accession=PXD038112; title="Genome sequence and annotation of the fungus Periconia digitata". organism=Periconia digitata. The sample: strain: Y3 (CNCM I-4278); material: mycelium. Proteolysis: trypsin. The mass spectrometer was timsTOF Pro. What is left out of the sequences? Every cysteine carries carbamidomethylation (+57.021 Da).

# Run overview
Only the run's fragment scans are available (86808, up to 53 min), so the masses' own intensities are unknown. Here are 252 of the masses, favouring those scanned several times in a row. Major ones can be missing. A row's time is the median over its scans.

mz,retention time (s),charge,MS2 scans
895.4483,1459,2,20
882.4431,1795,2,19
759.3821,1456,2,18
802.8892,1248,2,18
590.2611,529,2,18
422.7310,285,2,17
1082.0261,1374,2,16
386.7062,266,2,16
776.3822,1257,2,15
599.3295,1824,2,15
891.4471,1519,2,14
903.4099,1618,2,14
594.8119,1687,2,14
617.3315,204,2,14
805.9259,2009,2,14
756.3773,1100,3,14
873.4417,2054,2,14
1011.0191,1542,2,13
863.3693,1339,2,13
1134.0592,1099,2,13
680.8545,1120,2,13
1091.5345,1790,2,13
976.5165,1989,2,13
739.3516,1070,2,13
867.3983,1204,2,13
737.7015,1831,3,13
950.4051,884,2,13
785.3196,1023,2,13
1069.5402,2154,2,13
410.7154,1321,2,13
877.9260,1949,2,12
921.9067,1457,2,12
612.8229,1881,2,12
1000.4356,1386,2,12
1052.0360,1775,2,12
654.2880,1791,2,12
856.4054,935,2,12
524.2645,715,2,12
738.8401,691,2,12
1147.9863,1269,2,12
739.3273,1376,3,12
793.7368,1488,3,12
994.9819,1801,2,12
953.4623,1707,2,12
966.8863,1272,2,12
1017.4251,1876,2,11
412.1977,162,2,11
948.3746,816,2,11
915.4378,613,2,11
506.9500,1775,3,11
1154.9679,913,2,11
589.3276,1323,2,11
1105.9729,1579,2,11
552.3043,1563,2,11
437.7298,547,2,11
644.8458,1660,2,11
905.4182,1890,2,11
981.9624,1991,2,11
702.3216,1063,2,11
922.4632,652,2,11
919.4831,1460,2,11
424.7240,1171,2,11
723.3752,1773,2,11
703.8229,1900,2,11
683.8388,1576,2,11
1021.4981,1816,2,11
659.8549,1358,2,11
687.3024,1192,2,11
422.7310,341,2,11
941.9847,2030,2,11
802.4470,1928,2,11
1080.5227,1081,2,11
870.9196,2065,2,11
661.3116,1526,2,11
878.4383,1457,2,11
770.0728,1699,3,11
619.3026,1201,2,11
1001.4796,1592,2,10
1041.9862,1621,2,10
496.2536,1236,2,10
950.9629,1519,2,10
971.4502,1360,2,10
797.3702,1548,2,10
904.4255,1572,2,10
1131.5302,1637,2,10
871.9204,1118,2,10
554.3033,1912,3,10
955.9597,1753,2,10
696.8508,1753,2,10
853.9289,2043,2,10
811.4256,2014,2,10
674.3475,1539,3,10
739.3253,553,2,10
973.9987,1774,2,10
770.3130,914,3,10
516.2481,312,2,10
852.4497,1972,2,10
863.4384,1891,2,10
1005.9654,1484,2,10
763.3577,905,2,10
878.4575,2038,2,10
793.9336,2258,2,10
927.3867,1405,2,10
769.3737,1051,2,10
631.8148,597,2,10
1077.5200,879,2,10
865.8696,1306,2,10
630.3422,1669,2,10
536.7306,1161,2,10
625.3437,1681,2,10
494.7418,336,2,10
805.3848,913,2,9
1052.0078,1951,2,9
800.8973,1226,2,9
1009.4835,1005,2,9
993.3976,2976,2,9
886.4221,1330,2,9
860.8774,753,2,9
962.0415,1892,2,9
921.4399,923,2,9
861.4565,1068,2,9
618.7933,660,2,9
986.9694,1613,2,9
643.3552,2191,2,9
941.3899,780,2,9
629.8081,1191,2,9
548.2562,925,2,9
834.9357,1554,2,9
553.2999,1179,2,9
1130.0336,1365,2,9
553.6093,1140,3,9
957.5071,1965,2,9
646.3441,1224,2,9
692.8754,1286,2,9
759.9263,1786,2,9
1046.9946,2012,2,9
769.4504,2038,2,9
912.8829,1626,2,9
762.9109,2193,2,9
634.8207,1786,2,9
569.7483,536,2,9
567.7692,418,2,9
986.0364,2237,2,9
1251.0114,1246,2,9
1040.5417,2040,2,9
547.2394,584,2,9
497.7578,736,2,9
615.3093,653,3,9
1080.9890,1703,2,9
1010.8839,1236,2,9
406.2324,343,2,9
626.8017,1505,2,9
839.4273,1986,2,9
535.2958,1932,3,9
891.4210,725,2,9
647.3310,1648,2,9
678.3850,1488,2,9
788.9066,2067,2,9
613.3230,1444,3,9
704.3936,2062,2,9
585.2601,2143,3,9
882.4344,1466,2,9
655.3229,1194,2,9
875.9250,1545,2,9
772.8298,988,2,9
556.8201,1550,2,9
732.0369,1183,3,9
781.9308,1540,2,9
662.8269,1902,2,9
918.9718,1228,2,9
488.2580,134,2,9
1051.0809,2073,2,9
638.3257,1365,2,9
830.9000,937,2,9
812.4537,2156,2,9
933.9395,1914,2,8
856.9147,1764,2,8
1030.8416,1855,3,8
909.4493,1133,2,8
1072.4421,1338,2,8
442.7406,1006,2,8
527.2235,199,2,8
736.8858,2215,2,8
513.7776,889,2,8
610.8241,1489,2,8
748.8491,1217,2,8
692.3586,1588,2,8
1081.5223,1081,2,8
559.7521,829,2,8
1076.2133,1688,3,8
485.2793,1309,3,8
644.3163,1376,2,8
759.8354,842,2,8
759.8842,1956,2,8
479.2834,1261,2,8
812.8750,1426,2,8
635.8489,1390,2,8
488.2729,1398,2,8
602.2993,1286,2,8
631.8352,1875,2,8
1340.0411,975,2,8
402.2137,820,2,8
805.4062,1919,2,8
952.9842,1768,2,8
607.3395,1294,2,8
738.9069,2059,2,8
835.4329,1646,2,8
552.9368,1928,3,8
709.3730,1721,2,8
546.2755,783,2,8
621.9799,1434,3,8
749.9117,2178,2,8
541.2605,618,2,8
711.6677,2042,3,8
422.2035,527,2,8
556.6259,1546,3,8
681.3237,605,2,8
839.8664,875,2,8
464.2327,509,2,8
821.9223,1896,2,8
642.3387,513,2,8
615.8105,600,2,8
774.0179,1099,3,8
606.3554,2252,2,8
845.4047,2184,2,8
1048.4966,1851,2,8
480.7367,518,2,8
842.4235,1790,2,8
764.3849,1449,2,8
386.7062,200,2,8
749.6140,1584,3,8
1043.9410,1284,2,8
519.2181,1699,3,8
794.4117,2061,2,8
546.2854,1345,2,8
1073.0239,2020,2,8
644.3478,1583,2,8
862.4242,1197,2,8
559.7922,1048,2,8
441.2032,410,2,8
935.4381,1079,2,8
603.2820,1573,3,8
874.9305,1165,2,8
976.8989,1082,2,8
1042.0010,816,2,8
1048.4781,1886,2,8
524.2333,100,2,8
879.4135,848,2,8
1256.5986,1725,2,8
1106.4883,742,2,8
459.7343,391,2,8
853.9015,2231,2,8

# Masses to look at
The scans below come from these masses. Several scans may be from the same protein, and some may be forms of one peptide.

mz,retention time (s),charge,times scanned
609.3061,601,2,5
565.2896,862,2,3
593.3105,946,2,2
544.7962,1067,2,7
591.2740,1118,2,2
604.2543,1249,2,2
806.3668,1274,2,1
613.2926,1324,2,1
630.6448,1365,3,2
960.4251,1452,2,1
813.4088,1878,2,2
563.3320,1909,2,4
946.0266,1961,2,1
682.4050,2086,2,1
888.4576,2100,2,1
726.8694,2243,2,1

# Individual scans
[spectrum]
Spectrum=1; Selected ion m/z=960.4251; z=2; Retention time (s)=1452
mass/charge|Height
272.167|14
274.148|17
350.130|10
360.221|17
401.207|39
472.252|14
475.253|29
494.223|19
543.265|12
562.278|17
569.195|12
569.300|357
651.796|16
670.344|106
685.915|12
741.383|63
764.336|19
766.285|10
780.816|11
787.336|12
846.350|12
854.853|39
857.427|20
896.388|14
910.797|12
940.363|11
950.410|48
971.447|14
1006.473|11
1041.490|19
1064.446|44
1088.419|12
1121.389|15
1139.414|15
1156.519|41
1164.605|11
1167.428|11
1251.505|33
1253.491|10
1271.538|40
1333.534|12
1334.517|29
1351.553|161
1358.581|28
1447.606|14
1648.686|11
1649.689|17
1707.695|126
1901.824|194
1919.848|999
Suggested sequence: IVFDSSDDANDATPAEPR (confidence 99%)
From: Condensin complex subunit 2 (PDIGIT_LOCUS15012, A0A9W4XZ99)
Ion assignments: 272.167 y2+, 401.207 y3+, 472.252 y4+, 569.300 y5+, 670.344 y6+, 741.383 y7+, 1041.490 y10+, 1156.519 y11+, 1271.538 y12+, 1358.581 y13+, 780.816 y15++, 1707.695 y16+, 360.221 b3+, 475.253 b4+, 562.278 b5+, 764.336 b7+, 950.410 b9+, 1064.446 b10+, 1351.553 b13+, 1648.686 b16+, 1333.534 b13-H2O+, 1334.517 b13-NH3+, 1919.848 prec+, 350.130 int FDS, 1649.689 b16+ isotope

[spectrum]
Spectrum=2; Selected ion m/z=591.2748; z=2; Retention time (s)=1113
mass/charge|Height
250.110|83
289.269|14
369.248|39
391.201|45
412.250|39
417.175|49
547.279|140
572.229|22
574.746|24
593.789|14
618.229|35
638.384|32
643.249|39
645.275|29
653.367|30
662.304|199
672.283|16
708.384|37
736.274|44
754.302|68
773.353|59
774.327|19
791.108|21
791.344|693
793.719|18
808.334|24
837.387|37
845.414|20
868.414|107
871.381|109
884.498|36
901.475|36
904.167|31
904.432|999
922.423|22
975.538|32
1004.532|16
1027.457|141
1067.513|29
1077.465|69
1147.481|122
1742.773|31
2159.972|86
Suggested sequence: NYLEDGSDIR (confidence 99%)
From: SH3 domain-containing protein (PDIGIT_LOCUS14156, A0A9W4XRI1)
Ion assignments: 547.279 y5+, 662.304 y6+, 791.344 y7+, 904.432 y8+, 1067.513 y9+, 391.201 b3+, 645.275 y6-NH3+, 773.353 y7-H2O+, 774.327 y7-NH3+, 618.229 b5-NH3+

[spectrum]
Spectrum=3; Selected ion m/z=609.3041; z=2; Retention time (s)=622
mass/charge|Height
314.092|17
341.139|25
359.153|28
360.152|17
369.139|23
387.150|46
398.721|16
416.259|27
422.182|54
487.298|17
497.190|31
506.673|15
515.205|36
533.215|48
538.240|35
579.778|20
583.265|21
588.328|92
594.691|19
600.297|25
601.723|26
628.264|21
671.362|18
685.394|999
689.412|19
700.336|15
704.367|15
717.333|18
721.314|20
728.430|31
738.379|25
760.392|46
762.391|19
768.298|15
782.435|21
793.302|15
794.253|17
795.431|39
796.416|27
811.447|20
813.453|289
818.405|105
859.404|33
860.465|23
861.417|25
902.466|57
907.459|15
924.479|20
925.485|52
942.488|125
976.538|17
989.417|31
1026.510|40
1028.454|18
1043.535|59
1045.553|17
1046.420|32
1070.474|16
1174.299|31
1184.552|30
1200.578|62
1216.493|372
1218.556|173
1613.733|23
Suggested sequence: SSTEQPTALQR (confidence 99%)
From: SH3 domain-containing protein (PDIGIT_LOCUS14156, A0A9W4XRI1)
Ion assignments: 416.259 y3+, 487.298 y4+, 685.394 y6+, 813.453 y7+, 942.488 y8+, 1043.535 y9+, 533.215 b5+, 795.431 y7-H2O+, 796.416 y7-NH3+, 398.721 y7-NH3++, 924.479 y8-H2O+, 1026.510 y9-NH3+, 387.150 b4-H2O+, 515.205 b5-H2O+, 600.297 prec-H2O++, 359.153 int TEQ

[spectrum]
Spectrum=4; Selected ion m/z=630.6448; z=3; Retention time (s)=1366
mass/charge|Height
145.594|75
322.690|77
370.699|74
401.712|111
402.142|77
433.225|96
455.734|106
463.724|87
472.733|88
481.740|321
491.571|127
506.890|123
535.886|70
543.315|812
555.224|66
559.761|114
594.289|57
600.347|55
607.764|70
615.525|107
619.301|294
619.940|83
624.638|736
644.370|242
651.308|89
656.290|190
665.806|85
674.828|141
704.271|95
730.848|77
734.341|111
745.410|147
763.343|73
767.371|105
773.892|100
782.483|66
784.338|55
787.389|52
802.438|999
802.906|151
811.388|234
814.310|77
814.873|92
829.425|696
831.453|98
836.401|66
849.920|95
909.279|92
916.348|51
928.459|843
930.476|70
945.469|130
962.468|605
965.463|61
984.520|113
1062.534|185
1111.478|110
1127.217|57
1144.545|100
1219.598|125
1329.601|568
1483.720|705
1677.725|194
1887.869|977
Suggested sequence: LRDEIDSVCGTTPGLTR (confidence 90%)
From: Cytochrome P450 alkane hydroxylase (PDIGIT_LOCUS12326, A0A9W4UPP3)
Ion assignments: 543.315 y5+, 644.370 y6+, 322.690 y6++, 745.410 y7+, 802.438 y8+, 962.468 y9+, 481.740 y9++, 928.459 b8+, 472.733 y9-H2O++, 811.388 b7-H2O+, 455.734 b8-H2O++, 1329.601 b12-H2O+, 665.806 b12-NH3++, 849.920 b16-NH3++, 624.638 prec-H2O+++, 945.469 prec++

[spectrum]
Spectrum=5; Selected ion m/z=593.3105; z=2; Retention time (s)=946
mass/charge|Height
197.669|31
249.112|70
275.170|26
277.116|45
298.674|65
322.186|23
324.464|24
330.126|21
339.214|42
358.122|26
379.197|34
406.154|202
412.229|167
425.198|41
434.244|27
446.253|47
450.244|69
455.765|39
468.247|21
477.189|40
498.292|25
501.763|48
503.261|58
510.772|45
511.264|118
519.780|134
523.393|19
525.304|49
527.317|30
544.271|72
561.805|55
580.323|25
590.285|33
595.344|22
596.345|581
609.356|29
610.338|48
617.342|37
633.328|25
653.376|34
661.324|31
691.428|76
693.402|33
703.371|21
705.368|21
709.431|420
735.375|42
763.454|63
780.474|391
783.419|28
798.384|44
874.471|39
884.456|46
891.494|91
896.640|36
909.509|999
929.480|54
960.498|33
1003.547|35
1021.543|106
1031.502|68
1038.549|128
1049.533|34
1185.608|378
Suggested sequence: FEEALALHQK (confidence 99%)
From: Dihydrodipicolinate synthetase (PDIGIT_LOCUS5707, A0A9W4UBL8)
Ion assignments: 275.170 y2+, 412.229 y3+, 525.304 y4+, 596.345 y5+, 298.674 y5++, 709.431 y6+, 780.474 y7+, 909.509 y8+, 1038.549 y9+, 519.780 y9++, 277.116 b2+, 406.154 b3+, 477.189 b4+, 590.285 b5+, 661.324 b6+, 763.454 y7-NH3+, 891.494 y8-H2O+, 446.253 y8-H2O++, 1021.543 y9-NH3+, 510.772 y9-H2O++, 511.264 b9-H2O++, 322.186 int ALH, 330.126 int EEA, 450.244 int ALHQ

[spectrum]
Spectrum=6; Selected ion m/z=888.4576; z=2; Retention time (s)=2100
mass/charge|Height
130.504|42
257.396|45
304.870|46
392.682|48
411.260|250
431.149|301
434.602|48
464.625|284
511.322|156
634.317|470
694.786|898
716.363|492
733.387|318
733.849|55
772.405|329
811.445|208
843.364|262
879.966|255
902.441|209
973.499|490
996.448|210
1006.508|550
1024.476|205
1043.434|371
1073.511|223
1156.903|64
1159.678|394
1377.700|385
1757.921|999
Suggested sequence: no reliable match

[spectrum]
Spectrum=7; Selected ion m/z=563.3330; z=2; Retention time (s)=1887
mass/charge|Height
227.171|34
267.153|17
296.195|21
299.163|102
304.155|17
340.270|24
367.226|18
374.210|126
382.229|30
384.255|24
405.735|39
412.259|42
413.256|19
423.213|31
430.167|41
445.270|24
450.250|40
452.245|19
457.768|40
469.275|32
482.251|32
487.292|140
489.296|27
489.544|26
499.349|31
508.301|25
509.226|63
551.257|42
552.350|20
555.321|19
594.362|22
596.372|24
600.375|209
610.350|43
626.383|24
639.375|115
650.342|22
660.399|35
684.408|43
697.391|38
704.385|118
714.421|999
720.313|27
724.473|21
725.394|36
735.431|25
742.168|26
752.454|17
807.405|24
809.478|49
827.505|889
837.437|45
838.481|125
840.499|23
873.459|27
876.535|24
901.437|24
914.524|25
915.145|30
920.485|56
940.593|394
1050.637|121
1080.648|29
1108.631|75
Suggested sequence: GQIINLLAAGR (confidence 99%)
From: Cytochrome P450 alkane hydroxylase (PDIGIT_LOCUS12326, A0A9W4UPP3)
Ion assignments: 374.210 y4+, 487.292 y5+, 600.375 y6+, 714.421 y7+, 827.505 y8+, 940.593 y9+, 299.163 b3+, 412.259 b4+, 639.375 b6+, 752.454 b7+, 697.391 y7-NH3+, 405.735 y8-NH3++, 735.431 b7-NH3+, 876.535 b9-H2O+, 384.255 a4+, 227.171 int II, 469.275 int QIIN

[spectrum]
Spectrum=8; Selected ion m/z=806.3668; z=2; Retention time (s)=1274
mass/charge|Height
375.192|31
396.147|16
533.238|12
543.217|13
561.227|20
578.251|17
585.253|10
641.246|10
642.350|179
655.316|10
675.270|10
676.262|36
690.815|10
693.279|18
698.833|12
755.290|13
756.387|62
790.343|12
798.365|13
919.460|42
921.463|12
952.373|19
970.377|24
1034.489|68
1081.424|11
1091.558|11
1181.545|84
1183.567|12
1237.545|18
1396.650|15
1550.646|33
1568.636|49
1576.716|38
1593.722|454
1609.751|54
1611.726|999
Suggested sequence: QSSQFDYNPAVEAR (confidence 99%)
From: propanoyl-CoA C-acyltransferase (PDIGIT_LOCUS4842, A0A9W4UA04)
Ion assignments: 375.192 y3+, 642.350 y6+, 756.387 y7+, 919.460 y8+, 1034.489 y9+, 1181.545 y10+, 655.316 y11++, 1396.650 y12+, 698.833 y12++, 578.251 b5+, 693.279 b6+, 970.377 b8+, 1237.545 b11+, 561.227 b5-NH3+, 675.270 b6-H2O+, 676.262 b6-NH3+, 952.373 b8-H2O+, 1611.726 prec+

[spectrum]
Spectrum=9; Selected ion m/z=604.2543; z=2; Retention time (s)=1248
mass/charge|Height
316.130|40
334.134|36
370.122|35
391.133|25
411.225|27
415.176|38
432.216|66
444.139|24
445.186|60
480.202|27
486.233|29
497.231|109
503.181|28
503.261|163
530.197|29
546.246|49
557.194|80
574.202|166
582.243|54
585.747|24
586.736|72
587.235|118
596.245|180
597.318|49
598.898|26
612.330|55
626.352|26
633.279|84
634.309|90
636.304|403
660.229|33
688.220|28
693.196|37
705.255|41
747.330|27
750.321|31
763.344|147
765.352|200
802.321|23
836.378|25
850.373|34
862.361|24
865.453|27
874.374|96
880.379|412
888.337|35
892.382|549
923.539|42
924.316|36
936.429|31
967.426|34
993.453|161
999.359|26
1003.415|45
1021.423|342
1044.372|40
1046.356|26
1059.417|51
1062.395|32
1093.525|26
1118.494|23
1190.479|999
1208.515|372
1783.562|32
Suggested sequence: WEEEMPMQK (confidence 99%)
From: Cytochrome P450 alkane hydroxylase (PDIGIT_LOCUS12326, A0A9W4UPP3)
Ion assignments: 503.261 y4+, 634.309 y5+, 763.344 y6+, 892.382 y7+, 1021.423 y8+, 316.130 b2+, 705.255 b5+, 802.321 b6+, 486.233 y4-NH3+, 874.374 y7-H2O+, 1003.415 y8-H2O+, 1044.372 b8-NH3+

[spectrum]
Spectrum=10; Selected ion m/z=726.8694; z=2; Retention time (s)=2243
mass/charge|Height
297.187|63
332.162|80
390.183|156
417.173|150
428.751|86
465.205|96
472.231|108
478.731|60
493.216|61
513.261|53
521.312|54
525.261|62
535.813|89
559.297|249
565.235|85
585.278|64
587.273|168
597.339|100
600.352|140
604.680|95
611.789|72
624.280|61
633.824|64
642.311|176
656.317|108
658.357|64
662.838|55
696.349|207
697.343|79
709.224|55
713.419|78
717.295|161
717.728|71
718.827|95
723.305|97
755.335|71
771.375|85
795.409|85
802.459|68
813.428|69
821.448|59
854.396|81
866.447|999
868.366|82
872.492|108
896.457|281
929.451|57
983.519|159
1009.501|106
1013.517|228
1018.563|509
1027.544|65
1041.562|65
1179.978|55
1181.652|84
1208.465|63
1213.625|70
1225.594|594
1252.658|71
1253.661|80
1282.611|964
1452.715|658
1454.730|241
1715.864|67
Suggested sequence: AVGPDFPLMVGVGGH (confidence 80%)
From: Dihydrodipicolinate synthetase (PDIGIT_LOCUS5707, A0A9W4UBL8), if the peptide is right
Ion assignments: 656.317 y7+, 866.447 y9+, 1013.517 y10+, 1225.594 y12+, 1282.611 y13+, 587.273 b6+, 1009.501 b10-H2O+, 1452.715 prec+, 417.173 int GPDF, 597.339 int PLMVGV

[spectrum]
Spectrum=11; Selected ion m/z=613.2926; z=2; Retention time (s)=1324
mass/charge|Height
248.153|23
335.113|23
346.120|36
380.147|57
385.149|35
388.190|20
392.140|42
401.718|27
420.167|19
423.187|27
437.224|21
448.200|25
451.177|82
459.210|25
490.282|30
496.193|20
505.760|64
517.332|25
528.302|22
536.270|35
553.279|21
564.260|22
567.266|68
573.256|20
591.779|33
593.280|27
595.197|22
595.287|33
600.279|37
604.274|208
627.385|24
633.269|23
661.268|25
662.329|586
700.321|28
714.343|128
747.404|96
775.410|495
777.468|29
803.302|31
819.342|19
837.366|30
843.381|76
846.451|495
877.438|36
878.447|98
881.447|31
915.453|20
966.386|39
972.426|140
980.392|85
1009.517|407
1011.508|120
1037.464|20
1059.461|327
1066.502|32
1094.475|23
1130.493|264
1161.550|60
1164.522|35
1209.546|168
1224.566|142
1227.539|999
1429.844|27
Suggested sequence: SEYALGDTLEK (confidence 99%)
From: propanoyl-CoA C-acyltransferase (PDIGIT_LOCUS4842, A0A9W4UA04)
Ion assignments: 490.282 y4+, 662.329 y6+, 775.410 y7+, 846.451 y8+, 1009.517 y9+, 380.147 b3+, 451.177 b4+, 564.260 b5+, 837.366 b8+, 819.342 b8-H2O+, 536.270 a5+

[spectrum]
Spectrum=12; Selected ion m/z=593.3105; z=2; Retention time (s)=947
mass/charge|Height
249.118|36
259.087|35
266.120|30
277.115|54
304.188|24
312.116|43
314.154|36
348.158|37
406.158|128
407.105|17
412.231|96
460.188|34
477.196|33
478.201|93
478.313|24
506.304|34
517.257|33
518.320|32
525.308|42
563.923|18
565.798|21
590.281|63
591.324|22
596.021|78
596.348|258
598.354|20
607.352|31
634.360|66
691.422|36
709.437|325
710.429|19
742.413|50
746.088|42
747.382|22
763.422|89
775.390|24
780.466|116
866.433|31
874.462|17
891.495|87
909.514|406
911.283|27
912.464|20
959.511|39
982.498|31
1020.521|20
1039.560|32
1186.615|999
Same precursor as scan 5 and at about the same time. Shared peaks include scan 5's b4+, b5+, y3+, y4+, y5+, y6+, y7+ and y8+.
Suggested sequence: FEEALALHQK (confidence 99%)
From: Dihydrodipicolinate synthetase (PDIGIT_LOCUS5707, A0A9W4UBL8)
Ion assignments: 412.231 y3+, 525.308 y4+, 596.348 y5+, 709.437 y6+, 780.466 y7+, 909.514 y8+, 277.115 b2+, 406.158 b3+, 477.196 b4+, 590.281 b5+, 891.495 y8-H2O+

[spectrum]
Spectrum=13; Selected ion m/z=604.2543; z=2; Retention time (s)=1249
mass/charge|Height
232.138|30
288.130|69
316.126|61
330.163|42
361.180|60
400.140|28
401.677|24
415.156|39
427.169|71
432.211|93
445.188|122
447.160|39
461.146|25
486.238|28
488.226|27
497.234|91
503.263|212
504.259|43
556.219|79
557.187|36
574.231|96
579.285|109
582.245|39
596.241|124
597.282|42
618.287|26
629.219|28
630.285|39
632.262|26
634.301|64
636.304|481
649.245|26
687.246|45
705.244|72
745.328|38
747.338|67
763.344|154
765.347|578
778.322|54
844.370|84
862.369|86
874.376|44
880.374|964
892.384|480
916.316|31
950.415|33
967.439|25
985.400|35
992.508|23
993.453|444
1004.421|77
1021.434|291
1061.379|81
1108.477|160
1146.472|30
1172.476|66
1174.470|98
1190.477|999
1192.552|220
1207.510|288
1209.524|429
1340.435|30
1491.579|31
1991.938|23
Same precursor as scan 9 and at about the same time. Shared peaks include scan 9's b2+, b5+, y4+, y5+, y6+, y7+ and y8+.
Suggested sequence: WEEEMPMQK (confidence 99%)
From: Cytochrome P450 alkane hydroxylase (PDIGIT_LOCUS12326, A0A9W4UPP3)
Ion assignments: 503.263 y4+, 634.301 y5+, 763.344 y6+, 892.384 y7+, 1021.434 y8+, 316.126 b2+, 705.244 b5+, 1061.379 b8+, 486.238 y4-NH3+, 745.328 y6-H2O+, 874.376 y7-H2O+, 687.246 b5-H2O+, 288.130 a2+, 1207.510 prec+

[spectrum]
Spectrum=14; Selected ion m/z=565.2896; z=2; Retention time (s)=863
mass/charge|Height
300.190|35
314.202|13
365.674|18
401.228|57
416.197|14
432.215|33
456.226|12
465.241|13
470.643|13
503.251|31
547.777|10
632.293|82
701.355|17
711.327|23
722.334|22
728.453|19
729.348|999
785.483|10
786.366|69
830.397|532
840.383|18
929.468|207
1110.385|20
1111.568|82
Suggested sequence: SLVTPEAAGER (confidence 99%)
From: Cytochrome P450 alkane hydroxylase (PDIGIT_LOCUS12326, A0A9W4UPP3)
Ion assignments: 432.215 y4+, 503.251 y5+, 632.293 y6+, 729.348 y7+, 830.397 y8+, 929.468 y9+, 465.241 y9++, 300.190 b3+, 711.327 y7-H2O+, 456.226 y9-H2O++

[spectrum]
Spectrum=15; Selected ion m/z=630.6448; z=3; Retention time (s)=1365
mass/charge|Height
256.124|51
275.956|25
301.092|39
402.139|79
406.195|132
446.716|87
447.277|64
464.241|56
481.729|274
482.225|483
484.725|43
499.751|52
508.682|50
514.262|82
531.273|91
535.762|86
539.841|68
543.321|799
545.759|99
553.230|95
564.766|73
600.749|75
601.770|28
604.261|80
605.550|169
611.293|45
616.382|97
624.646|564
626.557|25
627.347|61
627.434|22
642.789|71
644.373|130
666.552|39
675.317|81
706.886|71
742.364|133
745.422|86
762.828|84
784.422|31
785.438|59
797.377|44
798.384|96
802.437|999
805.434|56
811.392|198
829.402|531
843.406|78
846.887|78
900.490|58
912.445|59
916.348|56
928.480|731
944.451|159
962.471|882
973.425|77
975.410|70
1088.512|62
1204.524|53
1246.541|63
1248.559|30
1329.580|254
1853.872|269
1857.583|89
The same precursor as scan 4 and at about the same time. Recurring here: that scan's b8+, y5+, y6+, y7+, y8+ and y9+.
Suggested sequence: LRDEIDSVCGTTPGLTR (confidence 99%)
From: Cytochrome P450 alkane hydroxylase (PDIGIT_LOCUS12326, A0A9W4UPP3)
Ion assignments: 543.321 y5+, 644.373 y6+, 745.422 y7+, 802.437 y8+, 962.471 y9+, 531.273 y10++, 514.262 b4+, 627.347 b5+, 742.364 b6+, 829.402 b7+, 928.480 b8+, 1088.512 b9+, 784.422 y8-H2O+, 944.451 y9-H2O+, 811.392 b7-H2O+, 406.195 b7-H2O++, 624.646 prec-H2O+++

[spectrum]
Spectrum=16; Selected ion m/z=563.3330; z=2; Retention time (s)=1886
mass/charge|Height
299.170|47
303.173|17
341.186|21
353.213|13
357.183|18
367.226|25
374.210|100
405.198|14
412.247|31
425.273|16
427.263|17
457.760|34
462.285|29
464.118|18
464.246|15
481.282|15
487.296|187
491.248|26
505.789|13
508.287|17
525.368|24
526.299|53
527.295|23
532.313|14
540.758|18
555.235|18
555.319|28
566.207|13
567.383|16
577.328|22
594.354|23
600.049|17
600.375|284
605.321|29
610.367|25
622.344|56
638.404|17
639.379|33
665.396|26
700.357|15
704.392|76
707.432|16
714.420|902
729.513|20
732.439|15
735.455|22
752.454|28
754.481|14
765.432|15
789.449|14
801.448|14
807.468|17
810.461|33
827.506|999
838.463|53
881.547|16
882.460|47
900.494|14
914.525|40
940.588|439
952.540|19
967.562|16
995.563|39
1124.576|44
The same precursor as scan 7 and at about the same time. The peaks in common include scan 7's b6+, b7+, y4+, y5+, y6+, y7+, y8+ and y9+.
Suggested sequence: GQIINLLAAGR (confidence 99%)
From: Cytochrome P450 alkane hydroxylase (PDIGIT_LOCUS12326, A0A9W4UPP3)
Ion assignments: 303.173 y3+, 374.210 y4+, 487.296 y5+, 600.375 y6+, 714.420 y7+, 827.506 y8+, 940.588 y9+, 299.170 b3+, 412.247 b4+, 526.299 b5+, 639.379 b6+, 752.454 b7+, 357.183 y4-NH3+, 462.285 y9-NH3++, 508.287 b5-H2O+, 622.344 b6-NH3+

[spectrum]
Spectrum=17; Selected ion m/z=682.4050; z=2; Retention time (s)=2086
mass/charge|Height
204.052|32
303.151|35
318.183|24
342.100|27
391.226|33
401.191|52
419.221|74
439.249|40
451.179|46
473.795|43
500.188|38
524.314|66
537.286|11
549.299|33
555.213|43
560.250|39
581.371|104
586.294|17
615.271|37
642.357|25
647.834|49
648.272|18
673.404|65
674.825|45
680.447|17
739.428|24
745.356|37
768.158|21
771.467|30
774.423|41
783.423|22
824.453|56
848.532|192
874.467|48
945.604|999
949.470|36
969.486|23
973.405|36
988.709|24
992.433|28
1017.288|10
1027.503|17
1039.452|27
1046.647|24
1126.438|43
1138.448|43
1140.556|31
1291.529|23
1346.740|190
Suggested sequence: none found

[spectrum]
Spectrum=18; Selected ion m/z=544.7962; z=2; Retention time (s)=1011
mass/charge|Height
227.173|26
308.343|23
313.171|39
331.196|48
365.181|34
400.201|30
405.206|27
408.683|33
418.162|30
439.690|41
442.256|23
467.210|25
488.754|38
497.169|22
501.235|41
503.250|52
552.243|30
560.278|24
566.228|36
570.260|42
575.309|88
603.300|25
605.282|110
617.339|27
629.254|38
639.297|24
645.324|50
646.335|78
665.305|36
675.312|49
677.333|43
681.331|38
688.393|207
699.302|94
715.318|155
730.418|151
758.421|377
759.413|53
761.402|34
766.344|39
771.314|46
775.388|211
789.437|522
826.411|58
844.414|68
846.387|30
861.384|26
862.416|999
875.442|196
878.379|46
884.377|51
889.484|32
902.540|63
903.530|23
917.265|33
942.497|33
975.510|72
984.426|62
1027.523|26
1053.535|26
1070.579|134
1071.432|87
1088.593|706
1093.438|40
Suggested sequence: LLSGLAESGNK (confidence 85%)
From: Condensin complex subunit 2 (PDIGIT_LOCUS15012, A0A9W4XZ99)
Ion assignments: 405.206 y4+, 605.282 y6+, 775.388 y8+, 862.416 y9+, 975.510 y10+, 227.173 b2+, 942.497 b10+, 844.414 y9-H2O+, 1088.593 prec+

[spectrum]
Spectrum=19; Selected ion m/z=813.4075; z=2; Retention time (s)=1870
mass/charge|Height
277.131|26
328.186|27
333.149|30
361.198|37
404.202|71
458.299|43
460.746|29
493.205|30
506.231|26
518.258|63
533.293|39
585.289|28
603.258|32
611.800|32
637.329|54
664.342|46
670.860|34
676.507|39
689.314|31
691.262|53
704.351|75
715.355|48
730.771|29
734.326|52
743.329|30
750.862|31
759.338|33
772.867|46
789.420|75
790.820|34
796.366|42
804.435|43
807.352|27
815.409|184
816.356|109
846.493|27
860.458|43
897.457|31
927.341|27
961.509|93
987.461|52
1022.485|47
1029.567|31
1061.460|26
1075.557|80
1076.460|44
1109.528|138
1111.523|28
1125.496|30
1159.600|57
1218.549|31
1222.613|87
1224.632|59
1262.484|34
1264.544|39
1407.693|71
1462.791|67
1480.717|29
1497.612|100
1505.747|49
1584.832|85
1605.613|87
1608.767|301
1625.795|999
Suggested sequence: FANAFNTAQQWVTK (confidence 90%)
From: Cytochrome P450 alkane hydroxylase (PDIGIT_LOCUS12326, A0A9W4UPP3)
Ion assignments: 789.420 y6+, 860.458 y7+, 961.509 y8+, 1075.557 y9+, 1222.613 y10+, 1407.693 y12+, 704.351 y12++, 1625.795 prec+

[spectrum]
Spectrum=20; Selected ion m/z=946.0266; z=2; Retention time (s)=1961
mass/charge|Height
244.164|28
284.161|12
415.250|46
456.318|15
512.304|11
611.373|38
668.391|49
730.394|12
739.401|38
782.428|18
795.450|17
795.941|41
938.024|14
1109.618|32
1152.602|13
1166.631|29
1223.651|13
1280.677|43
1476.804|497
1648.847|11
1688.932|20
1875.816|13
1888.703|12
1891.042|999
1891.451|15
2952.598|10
Suggested sequence: TTVLPVGGGPDGTSPVLVPK (confidence 99%)
From: Cytochrome P450 alkane hydroxylase (PDIGIT_LOCUS12326, A0A9W4UPP3)
Ion assignments: 244.164 y2+, 456.318 y4+, 1109.618 y11+, 1166.631 y12+, 1223.651 y13+, 1280.677 y14+, 1476.804 y16+, 795.450 y17++, 1688.932 y18+, 415.250 b4+, 512.304 b5+, 611.373 b6+, 668.391 b7+, 782.428 b9+, 1152.602 b13+, 730.394 y16-NH3++, 284.161 b3-H2O+, 1891.042 prec+

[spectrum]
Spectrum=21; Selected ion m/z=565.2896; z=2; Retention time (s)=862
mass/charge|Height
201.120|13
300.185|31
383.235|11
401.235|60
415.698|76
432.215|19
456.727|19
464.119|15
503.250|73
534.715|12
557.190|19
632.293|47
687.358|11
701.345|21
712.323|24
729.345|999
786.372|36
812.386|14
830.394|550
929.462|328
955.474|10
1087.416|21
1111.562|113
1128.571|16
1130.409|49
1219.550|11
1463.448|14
The same precursor as scan 14 and at about the same time. Recurring here: scan 14's b3+, y4+, y5+, y6+, y7+, y8+ and y9+.
Suggested sequence: SLVTPEAAGER (confidence 99%)
From: Cytochrome P450 alkane hydroxylase (PDIGIT_LOCUS12326, A0A9W4UPP3)
Ion assignments: 432.215 y4+, 503.250 y5+, 632.293 y6+, 729.345 y7+, 830.394 y8+, 415.698 y8++, 929.462 y9+, 201.120 b2+, 300.185 b3+, 401.235 b4+, 955.474 b10+, 712.323 y7-NH3+, 812.386 y8-H2O+, 456.727 y9-NH3++

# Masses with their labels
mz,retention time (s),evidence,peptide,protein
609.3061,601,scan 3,SSTEQPTALQR,SH3 domain-containing protein (A0A9W4XRI1)
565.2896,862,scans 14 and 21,SLVTPEAAGER,Cytochrome P450 alkane hydroxylase (A0A9W4UPP3)
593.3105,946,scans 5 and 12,FEEALALHQK,Dihydrodipicolinate synthetase (A0A9W4UBL8)
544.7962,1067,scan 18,LLSGLAESGNK,Condensin complex subunit 2 (A0A9W4XZ99)
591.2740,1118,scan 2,NYLEDGSDIR,SH3 domain-containing protein (A0A9W4XRI1)
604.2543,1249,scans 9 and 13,WEEEMPMQK,Cytochrome P450 alkane hydroxylase (A0A9W4UPP3)
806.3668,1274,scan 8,QSSQFDYNPAVEAR,propanoyl-CoA C-acyltransferase (A0A9W4UA04)
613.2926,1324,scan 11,SEYALGDTLEK,propanoyl-CoA C-acyltransferase (A0A9W4UA04)
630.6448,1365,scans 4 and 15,LRDEIDSVCGTTPGLTR,Cytochrome P450 alkane hydroxylase (A0A9W4UPP3)
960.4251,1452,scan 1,IVFDSSDDANDATPAEPR,Condensin complex subunit 2 (A0A9W4XZ99)
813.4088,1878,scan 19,FANAFNTAQQWVTK,Cytochrome P450 alkane hydroxylase (A0A9W4UPP3)
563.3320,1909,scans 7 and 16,GQIINLLAAGR,Cytochrome P450 alkane hydroxylase (A0A9W4UPP3)
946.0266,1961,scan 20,TTVLPVGGGPDGTSPVLVPK,Cytochrome P450 alkane hydroxylase (A0A9W4UPP3)
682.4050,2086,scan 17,unassigned,-
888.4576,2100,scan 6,unassigned,-
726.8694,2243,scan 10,AVGPDFPLMVGVGGH (uncertain),"Dihydrodipicolinate synthetase (A0A9W4UBL8), if the peptide is right"

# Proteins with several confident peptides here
- Scans 1 and 18: 2 peptides of Condensin complex subunit 2 (PDIGIT_LOCUS15012, A0A9W4XZ99). These scans cover residues 211-221 and 310-327 of its 845 residues.
- Scans 2 and 3: 2 peptides of SH3 domain-containing protein (PDIGIT_LOCUS14156, A0A9W4XRI1). These scans cover residues 462-472 and 748-757 of its 827 residues.
- Scans 4, 7, 9, 13, 14, 15, 16, 19, 20 and 21: 6 peptides of Cytochrome P450 alkane hydroxylase (PDIGIT_LOCUS12326, A0A9W4UPP3). These scans cover residues 252-262, 264-277, 343-353, 377-393, 426-445 and 475-483 of its 559 residues.
- Scans 8 and 11: 2 peptides of propanoyl-CoA C-acyltransferase (PDIGIT_LOCUS4842, A0A9W4UA04). These scans cover residues 143-156 and 173-183 of its 188 residues.